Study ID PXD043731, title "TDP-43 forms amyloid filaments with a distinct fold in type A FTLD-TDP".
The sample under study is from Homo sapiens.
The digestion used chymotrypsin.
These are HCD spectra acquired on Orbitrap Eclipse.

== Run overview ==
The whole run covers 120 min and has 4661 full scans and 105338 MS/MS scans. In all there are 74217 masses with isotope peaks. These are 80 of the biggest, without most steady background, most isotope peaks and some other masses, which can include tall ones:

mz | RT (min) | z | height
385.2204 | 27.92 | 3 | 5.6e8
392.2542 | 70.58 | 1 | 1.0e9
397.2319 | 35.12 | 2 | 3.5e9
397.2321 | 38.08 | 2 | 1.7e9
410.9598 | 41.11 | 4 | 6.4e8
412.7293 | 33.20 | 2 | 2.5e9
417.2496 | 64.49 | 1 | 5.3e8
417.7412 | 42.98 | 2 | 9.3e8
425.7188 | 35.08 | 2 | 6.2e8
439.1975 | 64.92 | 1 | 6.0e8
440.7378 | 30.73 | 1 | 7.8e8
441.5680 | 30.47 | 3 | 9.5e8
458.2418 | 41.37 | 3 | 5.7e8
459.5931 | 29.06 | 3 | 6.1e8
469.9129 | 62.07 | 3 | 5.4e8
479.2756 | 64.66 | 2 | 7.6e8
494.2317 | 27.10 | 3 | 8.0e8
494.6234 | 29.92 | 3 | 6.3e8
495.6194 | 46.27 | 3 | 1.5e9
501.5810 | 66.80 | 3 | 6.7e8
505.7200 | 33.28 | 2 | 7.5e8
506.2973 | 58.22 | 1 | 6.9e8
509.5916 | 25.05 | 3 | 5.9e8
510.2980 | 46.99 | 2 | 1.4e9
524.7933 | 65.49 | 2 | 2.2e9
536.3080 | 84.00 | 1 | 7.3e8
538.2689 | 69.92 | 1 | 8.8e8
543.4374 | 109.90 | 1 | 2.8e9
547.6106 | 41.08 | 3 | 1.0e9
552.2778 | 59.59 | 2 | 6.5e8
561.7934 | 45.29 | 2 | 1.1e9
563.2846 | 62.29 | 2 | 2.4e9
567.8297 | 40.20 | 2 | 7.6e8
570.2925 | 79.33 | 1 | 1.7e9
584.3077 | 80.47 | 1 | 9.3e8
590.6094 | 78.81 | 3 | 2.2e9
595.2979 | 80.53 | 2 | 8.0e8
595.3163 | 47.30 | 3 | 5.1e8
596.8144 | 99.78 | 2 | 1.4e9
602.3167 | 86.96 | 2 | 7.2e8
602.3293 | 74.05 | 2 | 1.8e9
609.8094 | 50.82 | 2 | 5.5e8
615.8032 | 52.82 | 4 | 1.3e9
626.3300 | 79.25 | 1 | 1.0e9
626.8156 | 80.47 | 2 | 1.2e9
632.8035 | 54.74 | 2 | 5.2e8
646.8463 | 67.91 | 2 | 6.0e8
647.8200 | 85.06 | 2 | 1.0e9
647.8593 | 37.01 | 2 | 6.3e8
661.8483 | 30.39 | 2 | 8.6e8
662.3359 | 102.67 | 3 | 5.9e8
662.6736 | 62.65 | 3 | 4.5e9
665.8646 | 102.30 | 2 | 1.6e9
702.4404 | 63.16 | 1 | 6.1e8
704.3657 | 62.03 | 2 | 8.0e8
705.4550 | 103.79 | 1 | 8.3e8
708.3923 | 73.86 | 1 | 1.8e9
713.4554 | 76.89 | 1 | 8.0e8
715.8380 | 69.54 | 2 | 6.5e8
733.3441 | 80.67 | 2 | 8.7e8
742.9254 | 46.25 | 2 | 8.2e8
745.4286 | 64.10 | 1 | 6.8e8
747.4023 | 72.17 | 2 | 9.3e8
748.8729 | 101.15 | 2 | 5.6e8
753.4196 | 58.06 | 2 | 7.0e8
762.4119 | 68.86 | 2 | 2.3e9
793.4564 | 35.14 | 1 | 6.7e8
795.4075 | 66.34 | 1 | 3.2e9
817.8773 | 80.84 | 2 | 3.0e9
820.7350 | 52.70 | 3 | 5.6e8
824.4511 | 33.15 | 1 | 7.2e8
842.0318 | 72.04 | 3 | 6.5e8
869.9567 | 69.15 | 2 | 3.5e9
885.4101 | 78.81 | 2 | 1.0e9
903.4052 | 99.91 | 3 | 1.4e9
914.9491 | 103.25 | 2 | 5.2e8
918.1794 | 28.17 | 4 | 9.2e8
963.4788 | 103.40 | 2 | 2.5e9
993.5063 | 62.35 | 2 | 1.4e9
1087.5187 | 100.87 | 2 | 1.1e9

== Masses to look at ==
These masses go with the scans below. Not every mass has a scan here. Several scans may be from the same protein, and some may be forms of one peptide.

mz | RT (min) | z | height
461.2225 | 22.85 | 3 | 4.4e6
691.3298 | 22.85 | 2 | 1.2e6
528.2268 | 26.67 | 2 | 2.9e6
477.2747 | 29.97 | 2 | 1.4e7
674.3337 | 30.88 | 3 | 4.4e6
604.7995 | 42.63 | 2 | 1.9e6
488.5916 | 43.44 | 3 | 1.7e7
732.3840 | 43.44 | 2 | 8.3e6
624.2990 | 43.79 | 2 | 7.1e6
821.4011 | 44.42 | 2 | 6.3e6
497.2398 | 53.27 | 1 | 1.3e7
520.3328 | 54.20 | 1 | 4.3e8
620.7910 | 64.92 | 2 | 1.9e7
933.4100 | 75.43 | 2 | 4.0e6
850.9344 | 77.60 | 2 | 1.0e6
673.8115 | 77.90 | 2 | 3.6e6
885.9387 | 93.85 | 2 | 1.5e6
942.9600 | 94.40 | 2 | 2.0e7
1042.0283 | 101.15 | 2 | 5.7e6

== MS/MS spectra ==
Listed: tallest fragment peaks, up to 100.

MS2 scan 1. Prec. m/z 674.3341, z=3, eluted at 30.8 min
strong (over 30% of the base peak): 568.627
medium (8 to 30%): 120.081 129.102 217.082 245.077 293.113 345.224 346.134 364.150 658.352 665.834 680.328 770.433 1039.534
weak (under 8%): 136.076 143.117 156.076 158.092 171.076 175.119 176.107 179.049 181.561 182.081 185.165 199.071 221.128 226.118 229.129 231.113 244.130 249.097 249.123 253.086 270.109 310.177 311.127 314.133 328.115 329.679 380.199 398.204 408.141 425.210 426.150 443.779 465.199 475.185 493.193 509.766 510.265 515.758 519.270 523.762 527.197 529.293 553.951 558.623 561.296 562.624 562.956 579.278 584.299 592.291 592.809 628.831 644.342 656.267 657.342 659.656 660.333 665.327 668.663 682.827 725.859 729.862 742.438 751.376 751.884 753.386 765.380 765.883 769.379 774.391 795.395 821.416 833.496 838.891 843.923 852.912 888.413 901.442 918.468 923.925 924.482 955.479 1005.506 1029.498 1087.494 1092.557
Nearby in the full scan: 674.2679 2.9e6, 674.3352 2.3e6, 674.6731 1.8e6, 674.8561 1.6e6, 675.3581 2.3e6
Labelled peaks:
y15³⁺ 568.627
y6 658.352
y3 345.224
b15²⁺ 838.891
y1 175.119
y8 918.468
y15-NH3²⁺ 843.923
y13²⁺ 725.859
y12²⁺ 660.333
y1-NH3 158.092
y6²⁺ 329.679
b16²⁺ 888.413
y5 561.296
precursor-NH3³⁺ 668.663
y8-NH3 901.442
imm(Y) 136.076
y14-NH3²⁺ 795.395
y7 821.416
y2-NH3 229.129
y9 1005.506
Best hit: TTDPRMARSSPYPTDVAR
Certainty: good
Other possibilities: TDTPRMARSSPYPTDVAR (speculative)
The order of two neighbouring residues is in doubt.
Protein: 2-oxoglutarate dehydrogenase-like, mitochondrial (OGDHL, Q9ULD0) (or a close relative)

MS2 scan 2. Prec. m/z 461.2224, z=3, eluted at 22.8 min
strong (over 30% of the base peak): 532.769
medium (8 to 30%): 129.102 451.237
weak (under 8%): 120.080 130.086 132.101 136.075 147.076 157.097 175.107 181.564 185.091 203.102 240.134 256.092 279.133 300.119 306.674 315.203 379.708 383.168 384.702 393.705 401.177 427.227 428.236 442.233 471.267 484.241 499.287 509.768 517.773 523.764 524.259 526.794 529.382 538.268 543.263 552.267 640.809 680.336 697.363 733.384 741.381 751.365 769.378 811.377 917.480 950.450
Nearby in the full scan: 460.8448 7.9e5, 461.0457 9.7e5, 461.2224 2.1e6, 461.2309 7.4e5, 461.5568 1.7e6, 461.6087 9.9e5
Labelled peaks:
y9²⁺ 532.769
y2 279.133
b2-H2O 185.091
y9-NH3²⁺ 524.259
a2 175.107
y7 811.377
b3-H2O 300.119
b2 203.102
y11²⁺ 640.809
y9-H2O²⁺ 523.764
b10²⁺ 552.267
imm(Y) 136.075
y8²⁺ 484.241
y8-NH3 950.450
y6 680.336
b10-H2O²⁺ 543.263
Best hit: TTDPRMARSSPY
Certainty: firm
Protein: 2-oxoglutarate dehydrogenase-like, mitochondrial (OGDHL, Q9ULD0) (or a close relative)

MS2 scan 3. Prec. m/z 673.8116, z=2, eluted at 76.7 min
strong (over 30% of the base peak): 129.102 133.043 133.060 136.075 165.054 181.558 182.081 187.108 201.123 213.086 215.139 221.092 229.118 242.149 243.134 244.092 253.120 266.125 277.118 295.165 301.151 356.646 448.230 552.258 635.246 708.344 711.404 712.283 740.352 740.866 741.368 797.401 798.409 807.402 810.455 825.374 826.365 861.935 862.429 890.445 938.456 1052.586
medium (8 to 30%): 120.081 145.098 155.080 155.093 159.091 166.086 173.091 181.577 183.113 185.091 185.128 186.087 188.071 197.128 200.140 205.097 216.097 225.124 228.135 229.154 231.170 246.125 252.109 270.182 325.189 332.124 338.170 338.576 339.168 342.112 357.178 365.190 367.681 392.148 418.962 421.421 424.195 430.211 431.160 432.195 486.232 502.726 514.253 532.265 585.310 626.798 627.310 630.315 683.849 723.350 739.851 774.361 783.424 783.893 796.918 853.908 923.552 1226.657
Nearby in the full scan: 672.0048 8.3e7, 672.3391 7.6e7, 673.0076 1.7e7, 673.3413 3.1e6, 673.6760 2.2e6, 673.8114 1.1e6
Labelled peaks:
b7 825.374
b6 712.283
b8 938.456
b5 552.258
y2-NH3 277.118
imm(C(cam)) 133.043
b6²⁺ 356.646
b4 424.195
b2 252.109
imm(F) 120.081
y1 166.086
y3-NH3 392.148
Best hit: HNTAQC[+57.0215]IIDQF
Certainty: good
Protein: 2-oxoglutarate dehydrogenase-like, mitochondrial (OGDHL, Q9ULD0) (or a close relative)

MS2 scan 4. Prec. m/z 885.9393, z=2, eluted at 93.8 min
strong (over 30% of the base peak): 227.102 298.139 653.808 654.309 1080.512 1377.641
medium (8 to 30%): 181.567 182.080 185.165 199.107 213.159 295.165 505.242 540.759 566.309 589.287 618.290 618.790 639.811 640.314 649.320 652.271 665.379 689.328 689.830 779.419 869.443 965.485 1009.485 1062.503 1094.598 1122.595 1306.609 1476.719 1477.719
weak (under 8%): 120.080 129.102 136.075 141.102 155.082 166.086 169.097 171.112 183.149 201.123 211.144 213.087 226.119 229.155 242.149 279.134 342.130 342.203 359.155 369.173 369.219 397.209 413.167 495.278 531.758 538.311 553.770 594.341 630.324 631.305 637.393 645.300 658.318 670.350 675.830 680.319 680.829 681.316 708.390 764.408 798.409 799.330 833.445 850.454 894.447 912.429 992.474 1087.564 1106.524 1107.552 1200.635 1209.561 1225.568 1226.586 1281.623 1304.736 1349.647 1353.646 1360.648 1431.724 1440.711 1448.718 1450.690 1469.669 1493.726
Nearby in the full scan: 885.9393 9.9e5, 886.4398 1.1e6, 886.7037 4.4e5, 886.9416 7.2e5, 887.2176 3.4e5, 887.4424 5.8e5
Labelled peaks:
b10 1080.512
internal PEA 298.139
b12²⁺ 13C 654.309
b12²⁺ 653.808
b13 1377.641
internal PE 227.102
b14 13C 1477.719
y2 295.165
b6 665.379
b14 1476.719
b9 965.485
b10²⁺ 540.759
b13²⁺ 13C 689.830
b13²⁺ 689.328
b12 1306.609
b5 566.309
b10-H2O 1062.503
b11²⁺ 589.287
b7 779.419
internal VI-CO 185.165
internal VI 213.159
y1 182.080
internal PE-CO 199.107
b8 850.454
imm(Y) 136.075
b12-NH3²⁺ 645.300
a13 1349.647
internal PI 211.144
internal DP 213.087
internal DPE 342.130
internal PEAV 397.209
imm(F) 120.080
internal PIFHV 594.341
internal PI-CO 183.149
a14 1448.718
internal DPEA 413.167
b2 169.097
a2 141.102
a5 538.311
internal AV 171.112
b10-H2O²⁺ 531.758
b13-H2O²⁺ 680.319
Best hit: APIFHVNADDPEAVIY
Certainty: firm
Protein: 2-oxoglutarate dehydrogenase-like, mitochondrial (OGDHL, Q9ULD0)

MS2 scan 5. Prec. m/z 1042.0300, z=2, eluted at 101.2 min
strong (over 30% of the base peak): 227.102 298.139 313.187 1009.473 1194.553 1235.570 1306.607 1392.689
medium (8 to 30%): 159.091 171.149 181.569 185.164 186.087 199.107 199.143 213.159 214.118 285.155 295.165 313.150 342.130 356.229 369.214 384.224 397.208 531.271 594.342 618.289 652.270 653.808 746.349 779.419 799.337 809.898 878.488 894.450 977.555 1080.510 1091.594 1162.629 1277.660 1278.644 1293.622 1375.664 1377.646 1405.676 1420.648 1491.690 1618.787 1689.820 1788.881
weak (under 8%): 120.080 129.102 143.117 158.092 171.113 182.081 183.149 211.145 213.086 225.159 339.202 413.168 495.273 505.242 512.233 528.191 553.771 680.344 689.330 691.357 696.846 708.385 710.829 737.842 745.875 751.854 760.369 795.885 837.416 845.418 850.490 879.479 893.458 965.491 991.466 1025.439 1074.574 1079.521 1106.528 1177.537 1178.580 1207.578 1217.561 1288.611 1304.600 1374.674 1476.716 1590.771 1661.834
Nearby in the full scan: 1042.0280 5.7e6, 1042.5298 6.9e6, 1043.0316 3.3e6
Compared with scan 4, the neutral mass is about 312.18 Da heavier. Recurring here: that scan's y1 and y2. Shifted by that mass: scan 4's b5 to 878.488 (b8 here), b6 to 977.555 (b9 here), b7 to 1091.594 (b10 here), b8 to 1162.629 (b11 here), b9 to 1277.660 (b12 here).
Labelled peaks:
b13 1392.689
internal PEA 298.139
b3 313.187
a2 171.149
b2 199.143
b4 384.224
b12 1277.660
b8 878.488
y2 295.165
b9 977.555
b16 1689.820
internal PIFHV 594.342
b11 1162.629
b13-NH3 1375.664
internal PEAV 397.208
internal DPE 342.130
b15 1618.787
internal VNA 285.155
b10 1091.594
b17 1788.881
b15²⁺ 809.898
a4 356.229
internal PIFH 495.273
b13²⁺ 696.846
internal PIFHVN 708.385
b13-H2O 1374.674
internal DPEA 413.168
imm(F) 120.080
b16²⁺ 845.418
a8 850.490
y1 182.081
b10-NH3 1074.574
a16 1661.834
y6 691.357
Best hit: VVNAPIFHVNADDPEAVIY
Certainty: firm
Protein: 2-oxoglutarate dehydrogenase-like, mitochondrial (OGDHL, Q9ULD0)

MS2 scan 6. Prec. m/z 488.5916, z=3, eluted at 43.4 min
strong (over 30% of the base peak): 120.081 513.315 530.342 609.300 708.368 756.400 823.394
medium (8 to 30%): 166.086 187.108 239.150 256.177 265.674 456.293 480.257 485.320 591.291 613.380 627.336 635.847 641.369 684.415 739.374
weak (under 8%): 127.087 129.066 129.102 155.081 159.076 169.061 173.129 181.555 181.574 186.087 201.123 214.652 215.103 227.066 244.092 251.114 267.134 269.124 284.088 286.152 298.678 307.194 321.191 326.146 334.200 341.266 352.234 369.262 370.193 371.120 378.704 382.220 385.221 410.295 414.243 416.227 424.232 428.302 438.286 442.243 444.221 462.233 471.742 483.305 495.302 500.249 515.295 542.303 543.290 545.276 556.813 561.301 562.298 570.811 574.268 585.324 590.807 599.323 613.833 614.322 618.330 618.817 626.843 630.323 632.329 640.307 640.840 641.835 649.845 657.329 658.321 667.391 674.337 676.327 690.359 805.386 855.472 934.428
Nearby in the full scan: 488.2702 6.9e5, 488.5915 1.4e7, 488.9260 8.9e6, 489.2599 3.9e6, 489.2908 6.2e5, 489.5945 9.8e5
Labelled peaks:
y5 609.300
b7 756.400
y7 823.394
y6 708.368
b5 513.315
b2-NH3²⁺ 120.081
y1 166.086
b6 641.369
b2-NH3 239.150
y5-H2O 591.291
y4 480.257
b4 456.293
b7-NH3 739.374
b2 256.177
a5 485.320
internal DV-CO 187.108
a6 613.380
b12²⁺ 649.845
b3 369.262
b12-H2O²⁺ 640.840
b10²⁺ 570.811
y7-H2O 805.386
internal ERGT 444.221
internal LS 201.123
b7-NH3²⁺ 370.193
b11²⁺ 599.323
internal ER 286.152
b7²⁺ 378.704
internal VER 385.221
a3 341.266
b6²⁺ 321.191
b11-NH3²⁺ 590.807
y8-NH3 934.428
internal GQ 186.087
b10-NH3²⁺ 562.298
b4-H2O 438.286
internal DVER 500.249
y12-NH3²⁺ 674.337
y6-H2O 690.359
internal QD 244.092
internal GT 159.076
internal VERG 442.243
b3-NH3 352.234
y2 267.134
b5-H2O 495.302
b8 855.472
internal LS-CO 173.129
internal RLSG 414.243
internal DV 215.103
Best hit: VRLSGQDVERGTF
Certainty: firm
Protein: 2-oxoglutarate dehydrogenase-like, mitochondrial (OGDHL, Q9ULD0)

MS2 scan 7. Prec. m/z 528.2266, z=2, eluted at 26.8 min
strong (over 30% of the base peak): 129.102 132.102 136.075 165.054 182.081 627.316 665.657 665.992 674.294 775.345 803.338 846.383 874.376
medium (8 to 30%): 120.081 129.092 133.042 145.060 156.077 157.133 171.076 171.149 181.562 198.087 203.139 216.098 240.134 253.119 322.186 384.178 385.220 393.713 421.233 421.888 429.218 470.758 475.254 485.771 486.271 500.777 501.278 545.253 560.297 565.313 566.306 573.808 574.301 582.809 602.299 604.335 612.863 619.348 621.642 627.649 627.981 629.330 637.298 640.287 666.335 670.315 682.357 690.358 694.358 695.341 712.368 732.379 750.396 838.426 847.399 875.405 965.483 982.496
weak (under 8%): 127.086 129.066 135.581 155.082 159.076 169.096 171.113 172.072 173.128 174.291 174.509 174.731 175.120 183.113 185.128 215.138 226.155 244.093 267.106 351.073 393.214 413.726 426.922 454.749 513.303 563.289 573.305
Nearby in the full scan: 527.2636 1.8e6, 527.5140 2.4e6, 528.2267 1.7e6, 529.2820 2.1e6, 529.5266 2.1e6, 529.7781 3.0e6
Labelled peaks:
b6 803.338
y1 182.081
b7 874.376
imm(Y) 136.075
a7 846.383
b5 674.294
a6 775.345
b4 545.253
y2 253.119
b3 385.220
imm(C(cam)) 133.042
Best hit: DRIC[+57.0215]EEAY
Certainty: good
Protein: 2-oxoglutarate dehydrogenase-like, mitochondrial (OGDHL, Q9ULD0)

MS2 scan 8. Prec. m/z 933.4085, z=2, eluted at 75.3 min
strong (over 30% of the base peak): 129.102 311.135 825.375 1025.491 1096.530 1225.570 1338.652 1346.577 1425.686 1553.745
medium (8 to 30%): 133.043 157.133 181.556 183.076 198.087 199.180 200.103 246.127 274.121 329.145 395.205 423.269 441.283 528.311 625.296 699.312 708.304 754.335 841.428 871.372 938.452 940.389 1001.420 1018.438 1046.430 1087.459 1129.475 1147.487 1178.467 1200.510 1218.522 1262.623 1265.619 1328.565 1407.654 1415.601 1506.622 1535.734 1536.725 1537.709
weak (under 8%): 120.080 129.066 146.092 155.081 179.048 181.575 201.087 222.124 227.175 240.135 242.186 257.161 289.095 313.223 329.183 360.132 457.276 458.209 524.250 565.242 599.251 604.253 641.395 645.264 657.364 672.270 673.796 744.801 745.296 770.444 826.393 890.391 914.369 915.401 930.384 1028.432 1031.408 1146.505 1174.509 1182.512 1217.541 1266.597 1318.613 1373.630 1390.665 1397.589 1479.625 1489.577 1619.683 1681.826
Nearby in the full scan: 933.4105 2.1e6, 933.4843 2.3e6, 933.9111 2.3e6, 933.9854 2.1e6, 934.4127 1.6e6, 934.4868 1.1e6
Labelled peaks:
b3-H2O 311.135
b12 1346.577
b11 1218.522
b11-H2O 1200.510
b10-H2O 1129.475
b3 329.145
a9 1018.438
imm(C(cam)) 133.043
b12-H2O 1328.565
b10 1147.487
b9 1046.430
b13 1506.622
b2-H2O 183.076
b10-H2O²⁺ 565.242
b9-H2O 1028.432
b12²⁺ 673.796
b13-NH3 1489.577
b13-NH3²⁺ 745.296
b13-H2O²⁺ 744.801
b4-H2O 458.209
b2 201.087
b14 1619.683
imm(F) 120.080
internal AQC[+57.0215] 360.132
b8-H2O 914.369
Best hit: EAQFGDFHNTAQC[+57.0215]IID
Certainty: firm
Protein: 2-oxoglutarate dehydrogenase-like, mitochondrial (OGDHL, Q9ULD0) (or a close relative)

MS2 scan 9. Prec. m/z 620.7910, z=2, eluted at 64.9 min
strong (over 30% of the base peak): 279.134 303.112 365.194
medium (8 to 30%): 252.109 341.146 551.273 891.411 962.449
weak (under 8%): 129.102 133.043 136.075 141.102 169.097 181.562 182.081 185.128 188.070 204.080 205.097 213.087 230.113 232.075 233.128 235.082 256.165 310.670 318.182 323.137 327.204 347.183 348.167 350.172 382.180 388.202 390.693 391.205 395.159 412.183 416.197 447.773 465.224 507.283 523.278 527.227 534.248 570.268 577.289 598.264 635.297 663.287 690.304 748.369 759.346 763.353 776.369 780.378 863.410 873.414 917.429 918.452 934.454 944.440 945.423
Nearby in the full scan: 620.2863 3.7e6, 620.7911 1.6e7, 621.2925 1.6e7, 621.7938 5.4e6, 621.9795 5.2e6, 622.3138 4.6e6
Labelled peaks:
y2 279.134
b3 365.194
b4 551.273
b2 252.109
b8 962.449
b7 891.411
internal PDQ 341.146
y3 350.172
internal PDQA 412.183
a8 934.454
b6 763.353
a4 523.278
internal PD 213.087
b3-NH3 348.167
b4-NH3 534.248
b8-NH3 945.423
b2-NH3 235.082
b3-H2O 347.183
internal AP 169.097
y1 182.081
imm(Y) 136.075
internal AP-CO 141.102
b6²⁺ 382.180
internal WPDQ 527.227
b8-H2O 944.440
a7 863.410
y6 690.304
Best hit: NHLWPDQAPY
Certainty: firm
Protein: 2-oxoglutarate dehydrogenase-like, mitochondrial (OGDHL, Q9ULD0)

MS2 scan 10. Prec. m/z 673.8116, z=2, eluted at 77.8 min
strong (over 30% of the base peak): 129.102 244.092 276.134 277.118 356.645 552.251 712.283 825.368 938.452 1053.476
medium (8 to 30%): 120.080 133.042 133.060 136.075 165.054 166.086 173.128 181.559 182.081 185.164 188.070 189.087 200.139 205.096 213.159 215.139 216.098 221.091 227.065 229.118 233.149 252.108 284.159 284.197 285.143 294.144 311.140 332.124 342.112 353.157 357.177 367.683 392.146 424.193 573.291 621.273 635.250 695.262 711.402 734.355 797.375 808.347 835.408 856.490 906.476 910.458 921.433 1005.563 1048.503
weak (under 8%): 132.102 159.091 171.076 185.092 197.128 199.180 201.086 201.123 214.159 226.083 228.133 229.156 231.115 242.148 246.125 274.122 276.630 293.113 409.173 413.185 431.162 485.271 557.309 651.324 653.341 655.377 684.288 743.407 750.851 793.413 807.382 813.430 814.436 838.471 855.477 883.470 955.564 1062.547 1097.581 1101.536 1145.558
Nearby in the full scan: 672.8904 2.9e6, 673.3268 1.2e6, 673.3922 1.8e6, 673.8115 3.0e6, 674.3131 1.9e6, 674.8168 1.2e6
Same precursor as scan 3. The peaks in common include that scan's b2, b4, b5, b6, b6²⁺, b7, b8 and y1.
Labelled peaks:
b7 825.368
b6 712.283
b8 938.452
b5 552.251
y2-NH3 277.118
b9 1053.476
b6²⁺ 356.645
y2-H2O 276.134
y3-NH3 392.146
a7 797.375
imm(F) 120.080
y1 166.086
b4 424.193
b2 252.108
imm(C(cam)) 133.042
y2 294.144
b3 353.157
b8-NH3 921.433
a8 910.458
internal IDQ 357.177
b7-NH3 808.347
b6-NH3 695.262
b5²⁺ 276.630
b7²⁺ 413.185
y3 409.173
a6 684.288
Best hit: HNTAQC[+57.0215]IIDQF
Certainty: firm
Protein: 2-oxoglutarate dehydrogenase-like, mitochondrial (OGDHL, Q9ULD0) (or a close relative)

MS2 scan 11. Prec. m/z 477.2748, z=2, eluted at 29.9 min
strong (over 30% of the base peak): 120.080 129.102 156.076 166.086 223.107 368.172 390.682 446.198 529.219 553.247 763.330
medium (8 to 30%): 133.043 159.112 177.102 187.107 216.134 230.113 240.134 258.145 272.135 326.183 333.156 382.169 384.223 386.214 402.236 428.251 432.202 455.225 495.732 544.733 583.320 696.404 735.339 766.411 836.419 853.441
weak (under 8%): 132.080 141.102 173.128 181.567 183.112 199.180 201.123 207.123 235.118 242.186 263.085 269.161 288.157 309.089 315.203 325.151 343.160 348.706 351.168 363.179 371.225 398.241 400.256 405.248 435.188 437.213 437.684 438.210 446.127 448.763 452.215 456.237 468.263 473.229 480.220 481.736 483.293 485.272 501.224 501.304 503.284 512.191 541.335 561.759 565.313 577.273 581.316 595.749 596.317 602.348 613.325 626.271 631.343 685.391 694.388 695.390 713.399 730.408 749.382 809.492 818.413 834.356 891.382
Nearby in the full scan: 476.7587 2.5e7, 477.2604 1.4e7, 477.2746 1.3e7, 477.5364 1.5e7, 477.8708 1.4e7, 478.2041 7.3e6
Labelled peaks:
y1 156.076
y5 583.320
b3-H2O 240.134
y6 696.404
y4 455.225
b3 258.145
y3 326.183
y4-H2O 437.213
y6²⁺ 348.706
y7²⁺ 405.248
b7 685.391
y8²⁺ 448.763
y7 809.492
y2 269.161
y5-H2O 565.313
b4 371.225
Best hit: GSLLKEGIH
Certainty: good
Protein: 2-oxoglutarate dehydrogenase-like, mitochondrial (OGDHL, Q9ULD0) (or a close relative)

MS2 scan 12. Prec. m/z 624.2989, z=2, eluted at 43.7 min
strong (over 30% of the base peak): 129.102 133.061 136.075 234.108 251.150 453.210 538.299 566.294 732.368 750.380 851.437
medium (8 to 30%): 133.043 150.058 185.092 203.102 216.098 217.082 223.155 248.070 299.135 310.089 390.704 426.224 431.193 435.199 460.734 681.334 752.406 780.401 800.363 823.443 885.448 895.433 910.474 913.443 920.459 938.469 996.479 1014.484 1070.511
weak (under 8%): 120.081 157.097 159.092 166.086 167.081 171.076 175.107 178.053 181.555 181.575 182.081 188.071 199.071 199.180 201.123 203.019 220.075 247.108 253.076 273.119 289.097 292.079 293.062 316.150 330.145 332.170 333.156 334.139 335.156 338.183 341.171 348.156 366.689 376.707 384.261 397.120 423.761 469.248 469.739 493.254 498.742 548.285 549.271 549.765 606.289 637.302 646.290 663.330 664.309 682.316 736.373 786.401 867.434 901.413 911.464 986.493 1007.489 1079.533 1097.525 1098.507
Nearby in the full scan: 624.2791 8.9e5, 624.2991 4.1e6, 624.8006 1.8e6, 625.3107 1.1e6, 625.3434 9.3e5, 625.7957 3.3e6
Labelled peaks:
b5 566.294
imm(Y) 136.075
y2 234.108
b2 251.150
y1 133.061
b4 453.210
b7-H2O 732.368
b7 750.380
a5 538.299
a2 223.155
b8 913.443
internal PS 185.092
b9-H2O 996.479
y2-NH3 217.082
a8 885.448
internal TT 203.102
b8-H2O 895.433
y2-H2O 216.098
b4-H2O 435.199
b9 1014.484
internal TT-CO 175.107
internal PSY 348.156
internal PSY-H2O 330.145
b3 338.183
internal PS-H2O 167.081
b10-H2O²⁺ 549.271
b5-H2O 548.285
y3 335.156
b10-H2O 1097.525
internal LSD 316.150
internal PS-CO 157.097
b7-H2O²⁺ 366.689
a9 986.493
internal LS 201.123
b9-H2O²⁺ 498.742
Best hit: HLSDLPSYTTN
Certainty: firm
Protein: 2-oxoglutarate dehydrogenase-like, mitochondrial (OGDHL, Q9ULD0)

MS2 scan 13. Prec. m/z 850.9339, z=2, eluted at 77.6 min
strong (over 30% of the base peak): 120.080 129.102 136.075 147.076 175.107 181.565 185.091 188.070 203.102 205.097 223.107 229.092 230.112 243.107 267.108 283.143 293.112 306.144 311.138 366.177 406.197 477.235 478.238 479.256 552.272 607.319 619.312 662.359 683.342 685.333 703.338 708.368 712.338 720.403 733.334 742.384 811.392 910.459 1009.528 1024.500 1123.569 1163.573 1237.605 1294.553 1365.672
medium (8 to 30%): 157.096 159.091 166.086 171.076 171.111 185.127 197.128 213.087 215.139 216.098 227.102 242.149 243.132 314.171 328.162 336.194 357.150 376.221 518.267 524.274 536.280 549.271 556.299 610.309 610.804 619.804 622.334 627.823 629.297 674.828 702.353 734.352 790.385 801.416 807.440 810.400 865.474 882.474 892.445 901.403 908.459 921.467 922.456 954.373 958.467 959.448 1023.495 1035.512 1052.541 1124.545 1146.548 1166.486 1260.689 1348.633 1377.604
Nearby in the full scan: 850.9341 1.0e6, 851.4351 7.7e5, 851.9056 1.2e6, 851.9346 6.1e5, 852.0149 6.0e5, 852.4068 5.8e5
Labelled peaks:
b10 1009.528
b9 910.459
b8 811.392
b13 1365.672
b2 203.102
b8²⁺ 406.197
imm(F) 120.080
a2 175.107
b12 1237.605
b11 1123.569
y2-H2O 205.097
y2 223.107
b13²⁺ 683.342
b2-H2O 185.091
b12²⁺ 619.312
y3 336.194
b12-NH3²⁺ 610.804
b12-H2O²⁺ 610.309
y1 166.086
internal VNN 328.162
b13-NH3 1348.633
internal NNQ 357.150
b9-H2O 892.445
b13-NH3²⁺ 674.828
Best hit: TTN[+0.9840]GTVHVVVNNQIGF
Certainty: good
Protein: 2-oxoglutarate dehydrogenase-like, mitochondrial (OGDHL, Q9ULD0)

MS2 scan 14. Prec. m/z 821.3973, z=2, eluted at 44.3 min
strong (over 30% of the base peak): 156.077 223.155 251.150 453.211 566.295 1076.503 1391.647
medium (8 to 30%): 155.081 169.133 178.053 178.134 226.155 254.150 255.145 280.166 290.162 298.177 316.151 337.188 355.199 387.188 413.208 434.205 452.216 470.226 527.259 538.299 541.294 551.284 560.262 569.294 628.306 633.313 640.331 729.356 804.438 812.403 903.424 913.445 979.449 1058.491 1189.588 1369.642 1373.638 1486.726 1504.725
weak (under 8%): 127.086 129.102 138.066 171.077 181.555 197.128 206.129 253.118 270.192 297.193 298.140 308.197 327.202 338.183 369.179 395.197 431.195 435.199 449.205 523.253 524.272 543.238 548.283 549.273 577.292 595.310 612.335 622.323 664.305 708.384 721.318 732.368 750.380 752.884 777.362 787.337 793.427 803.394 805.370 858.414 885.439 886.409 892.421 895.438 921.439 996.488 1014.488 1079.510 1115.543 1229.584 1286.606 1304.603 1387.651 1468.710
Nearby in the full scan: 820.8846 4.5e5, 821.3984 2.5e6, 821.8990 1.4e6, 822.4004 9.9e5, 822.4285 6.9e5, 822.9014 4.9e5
Relative to scan 12, the neutral mass is about 394.20 Da heavier. The peaks in common include that scan's b2, b3, b4, b5, b7, b8 and b9. Moved by the same mass: scan 12's y1 to 527.259 (y5 here), y2 to 628.306 (y6 here), y3 to 729.356 (y7 here).
Labelled peaks:
b2 251.150
a2 223.155
y1 156.077
y10 1076.503
b4 453.211
b5 566.295
y13 1391.647
internal LSD 316.151
a5 538.299
y2 255.145
y6 628.306
y11 1189.588
y5 527.259
y7 729.356
y10-H2O 1058.491
y13-H2O 1373.638
b14 1486.726
y14 1504.725
b13-H2O 1369.642
internal LPS 298.177
y9 979.449
b8 913.445
internal LPS-H2O 280.166
b4-H2O 435.199
b3 338.183
b13 1387.651
b9 1014.488
b14-H2O 1468.710
y12 1304.603
y8 892.421
internal PSYT 449.205
b9-H2O 996.488
internal LSD-H2O 298.140
b5-H2O 548.283
b7-H2O 732.368
b7 750.380
y1-H2O 138.066
b10-H2O²⁺ 549.273
b12 1286.606
b10 1115.543
b8-H2O 895.438
b11 1229.584
Best hit: HLSDLPSYTTNGTVH
Certainty: firm
Protein: 2-oxoglutarate dehydrogenase-like, mitochondrial (OGDHL, Q9ULD0)

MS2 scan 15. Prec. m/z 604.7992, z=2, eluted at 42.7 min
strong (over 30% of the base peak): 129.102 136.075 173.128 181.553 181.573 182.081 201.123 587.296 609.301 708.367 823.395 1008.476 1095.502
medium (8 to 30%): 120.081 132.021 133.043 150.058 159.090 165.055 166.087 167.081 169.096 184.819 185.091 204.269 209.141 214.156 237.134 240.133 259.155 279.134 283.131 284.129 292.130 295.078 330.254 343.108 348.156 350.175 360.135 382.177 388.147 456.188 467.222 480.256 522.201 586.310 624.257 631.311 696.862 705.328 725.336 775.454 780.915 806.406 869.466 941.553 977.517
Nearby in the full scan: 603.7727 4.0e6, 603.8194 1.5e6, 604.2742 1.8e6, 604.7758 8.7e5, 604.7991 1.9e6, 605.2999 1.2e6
Compared with scan 6, this peptide measures about 255.17 Da lighter. The peaks in common include scan 6's y1, y4, y5, y6 and y7. Shifted by that mass: that scan's b4 to 201.123 (b2 here).
Labelled peaks:
y7 823.395
y10 1095.502
y9 1008.476
a2 173.128
y6 708.367
b2 201.123
y5 609.301
imm(F) 120.081
b3-H2O 240.133
y1 166.087
y4 480.256
y8-H2O²⁺ 467.222
internal SGQD 388.147
Best hit: LSGQDVERGTF
Certainty: firm
Protein: 2-oxoglutarate dehydrogenase-like, mitochondrial (OGDHL, Q9ULD0) (or a close relative)

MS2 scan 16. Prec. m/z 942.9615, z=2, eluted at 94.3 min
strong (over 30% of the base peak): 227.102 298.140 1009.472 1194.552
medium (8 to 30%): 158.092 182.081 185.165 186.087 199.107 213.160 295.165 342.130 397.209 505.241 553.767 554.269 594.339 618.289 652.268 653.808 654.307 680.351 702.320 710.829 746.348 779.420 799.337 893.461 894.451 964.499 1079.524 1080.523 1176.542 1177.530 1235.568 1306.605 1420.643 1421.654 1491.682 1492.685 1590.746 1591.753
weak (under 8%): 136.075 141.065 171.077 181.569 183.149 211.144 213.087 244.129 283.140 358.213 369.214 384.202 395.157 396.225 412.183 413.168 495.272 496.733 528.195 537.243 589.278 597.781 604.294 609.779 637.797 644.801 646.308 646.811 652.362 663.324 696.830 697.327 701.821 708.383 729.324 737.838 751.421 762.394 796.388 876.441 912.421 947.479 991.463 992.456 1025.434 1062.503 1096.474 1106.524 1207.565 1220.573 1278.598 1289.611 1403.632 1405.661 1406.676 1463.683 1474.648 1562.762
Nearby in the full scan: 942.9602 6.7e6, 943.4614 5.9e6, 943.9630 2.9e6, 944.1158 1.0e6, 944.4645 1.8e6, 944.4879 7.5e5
Relative to scan 4, the neutral mass is about 114.04 Da heavier. The peaks in common include scan 4's y1 and y2. Shifted by that mass: scan 4's b2 to 283.140 (b3 here), b5 to 680.351 (b6 here), b6 to 779.420 (b7 here), b7 to 893.461 (b8 here), b8 to 964.499 (b9 here).
Labelled peaks:
b11 1194.552
internal PEA 298.140
internal PE 227.102
b7 779.420
b14 13C 1492.685
y2 295.165
b14 1491.682
a2 158.092
b2 186.087
b10 13C 1080.523
b11-NH3 1177.530
b10 1079.524
b13²⁺ 710.829
b14²⁺ 746.348
b6 680.351
b15 13C 1591.753
internal VI-CO 185.165
internal PE-CO 199.107
b15 1590.746
b13 13C 1421.654
b8 893.461
b9 964.499
b13 1420.643
internal DPE 342.130
internal PEAV 397.209
internal PIFHV 594.339
internal VI 213.160
b11-H2O 1176.542
b13-NH3²⁺ 702.320
y1 182.081
b12²⁺ 13C 646.811
internal PIFHVN 708.383
internal PIFH 495.272
b3 283.140
internal DPEA 413.168
b11²⁺ 597.781
y9 992.456
b14-NH3²⁺ 737.838
internal PI-CO 183.149
b12²⁺ 646.308
b10-NH3 1062.503
a7 751.421
a14 1463.683
b14-NH3 1474.648
b7-NH3 762.394
internal DP 213.087
internal PI 211.144
b12-NH3²⁺ 637.797
a15 1562.762
b9-NH3 947.479
imm(Y) 136.075
b13-NH3 1403.632
b6-NH3 663.324
internal PIF 358.213
internal FHV 384.202
b4 396.225
b8-NH3 876.441
b13-H2O²⁺ 701.821
Best hit: NAPIFHVNADDPEAVIY
Certainty: firm
Protein: 2-oxoglutarate dehydrogenase-like, mitochondrial (OGDHL, Q9ULD0)

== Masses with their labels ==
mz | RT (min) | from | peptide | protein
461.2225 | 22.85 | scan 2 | TTDPRMARSSPY | OGDHL (or a close relative)
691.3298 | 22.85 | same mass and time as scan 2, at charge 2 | TTDPRMARSSPY | OGDHL (or a close relative)
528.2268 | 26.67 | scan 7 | DRIC[+57.0215]EEAY | OGDHL
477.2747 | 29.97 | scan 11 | GSLLKEGIH | OGDHL (or a close relative)
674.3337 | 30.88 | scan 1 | TTDPRMARSSPYPTDVAR | OGDHL (or a close relative)
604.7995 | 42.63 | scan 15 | LSGQDVERGTF | OGDHL (or a close relative)
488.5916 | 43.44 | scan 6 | VRLSGQDVERGTF | OGDHL
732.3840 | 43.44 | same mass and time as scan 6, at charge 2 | VRLSGQDVERGTF | OGDHL
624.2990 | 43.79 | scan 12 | HLSDLPSYTTN | OGDHL
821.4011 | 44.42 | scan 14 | HLSDLPSYTTNGTVH | OGDHL
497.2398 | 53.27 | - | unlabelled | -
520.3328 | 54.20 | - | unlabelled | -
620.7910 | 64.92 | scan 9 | NHLWPDQAPY | OGDHL
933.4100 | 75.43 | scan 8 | EAQFGDFHNTAQC[+57.0215]IID | OGDHL (or a close relative)
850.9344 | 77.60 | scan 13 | TTN[+0.9840]GTVHVVVNNQIGF | OGDHL
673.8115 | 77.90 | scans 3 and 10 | HNTAQC[+57.0215]IIDQF | OGDHL (or a close relative)
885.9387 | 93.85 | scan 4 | APIFHVNADDPEAVIY | OGDHL
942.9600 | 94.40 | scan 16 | NAPIFHVNADDPEAVIY | OGDHL
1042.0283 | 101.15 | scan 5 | VVNAPIFHVNADDPEAVIY | OGDHL

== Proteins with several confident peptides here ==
- Scans 1, 2, 3, 4, 5, 6, 7, 8, 9, 10, 11, 12, 13, 14, 15 and 16: 15 peptides of 2-oxoglutarate dehydrogenase-like, mitochondrial (OGDHL, Q9ULD0). These scans cover residues 412-472, 550-557, 649-670, 691-700 and 731-748 of its 1010 residues. 6 of the peptides could also come from a close relative.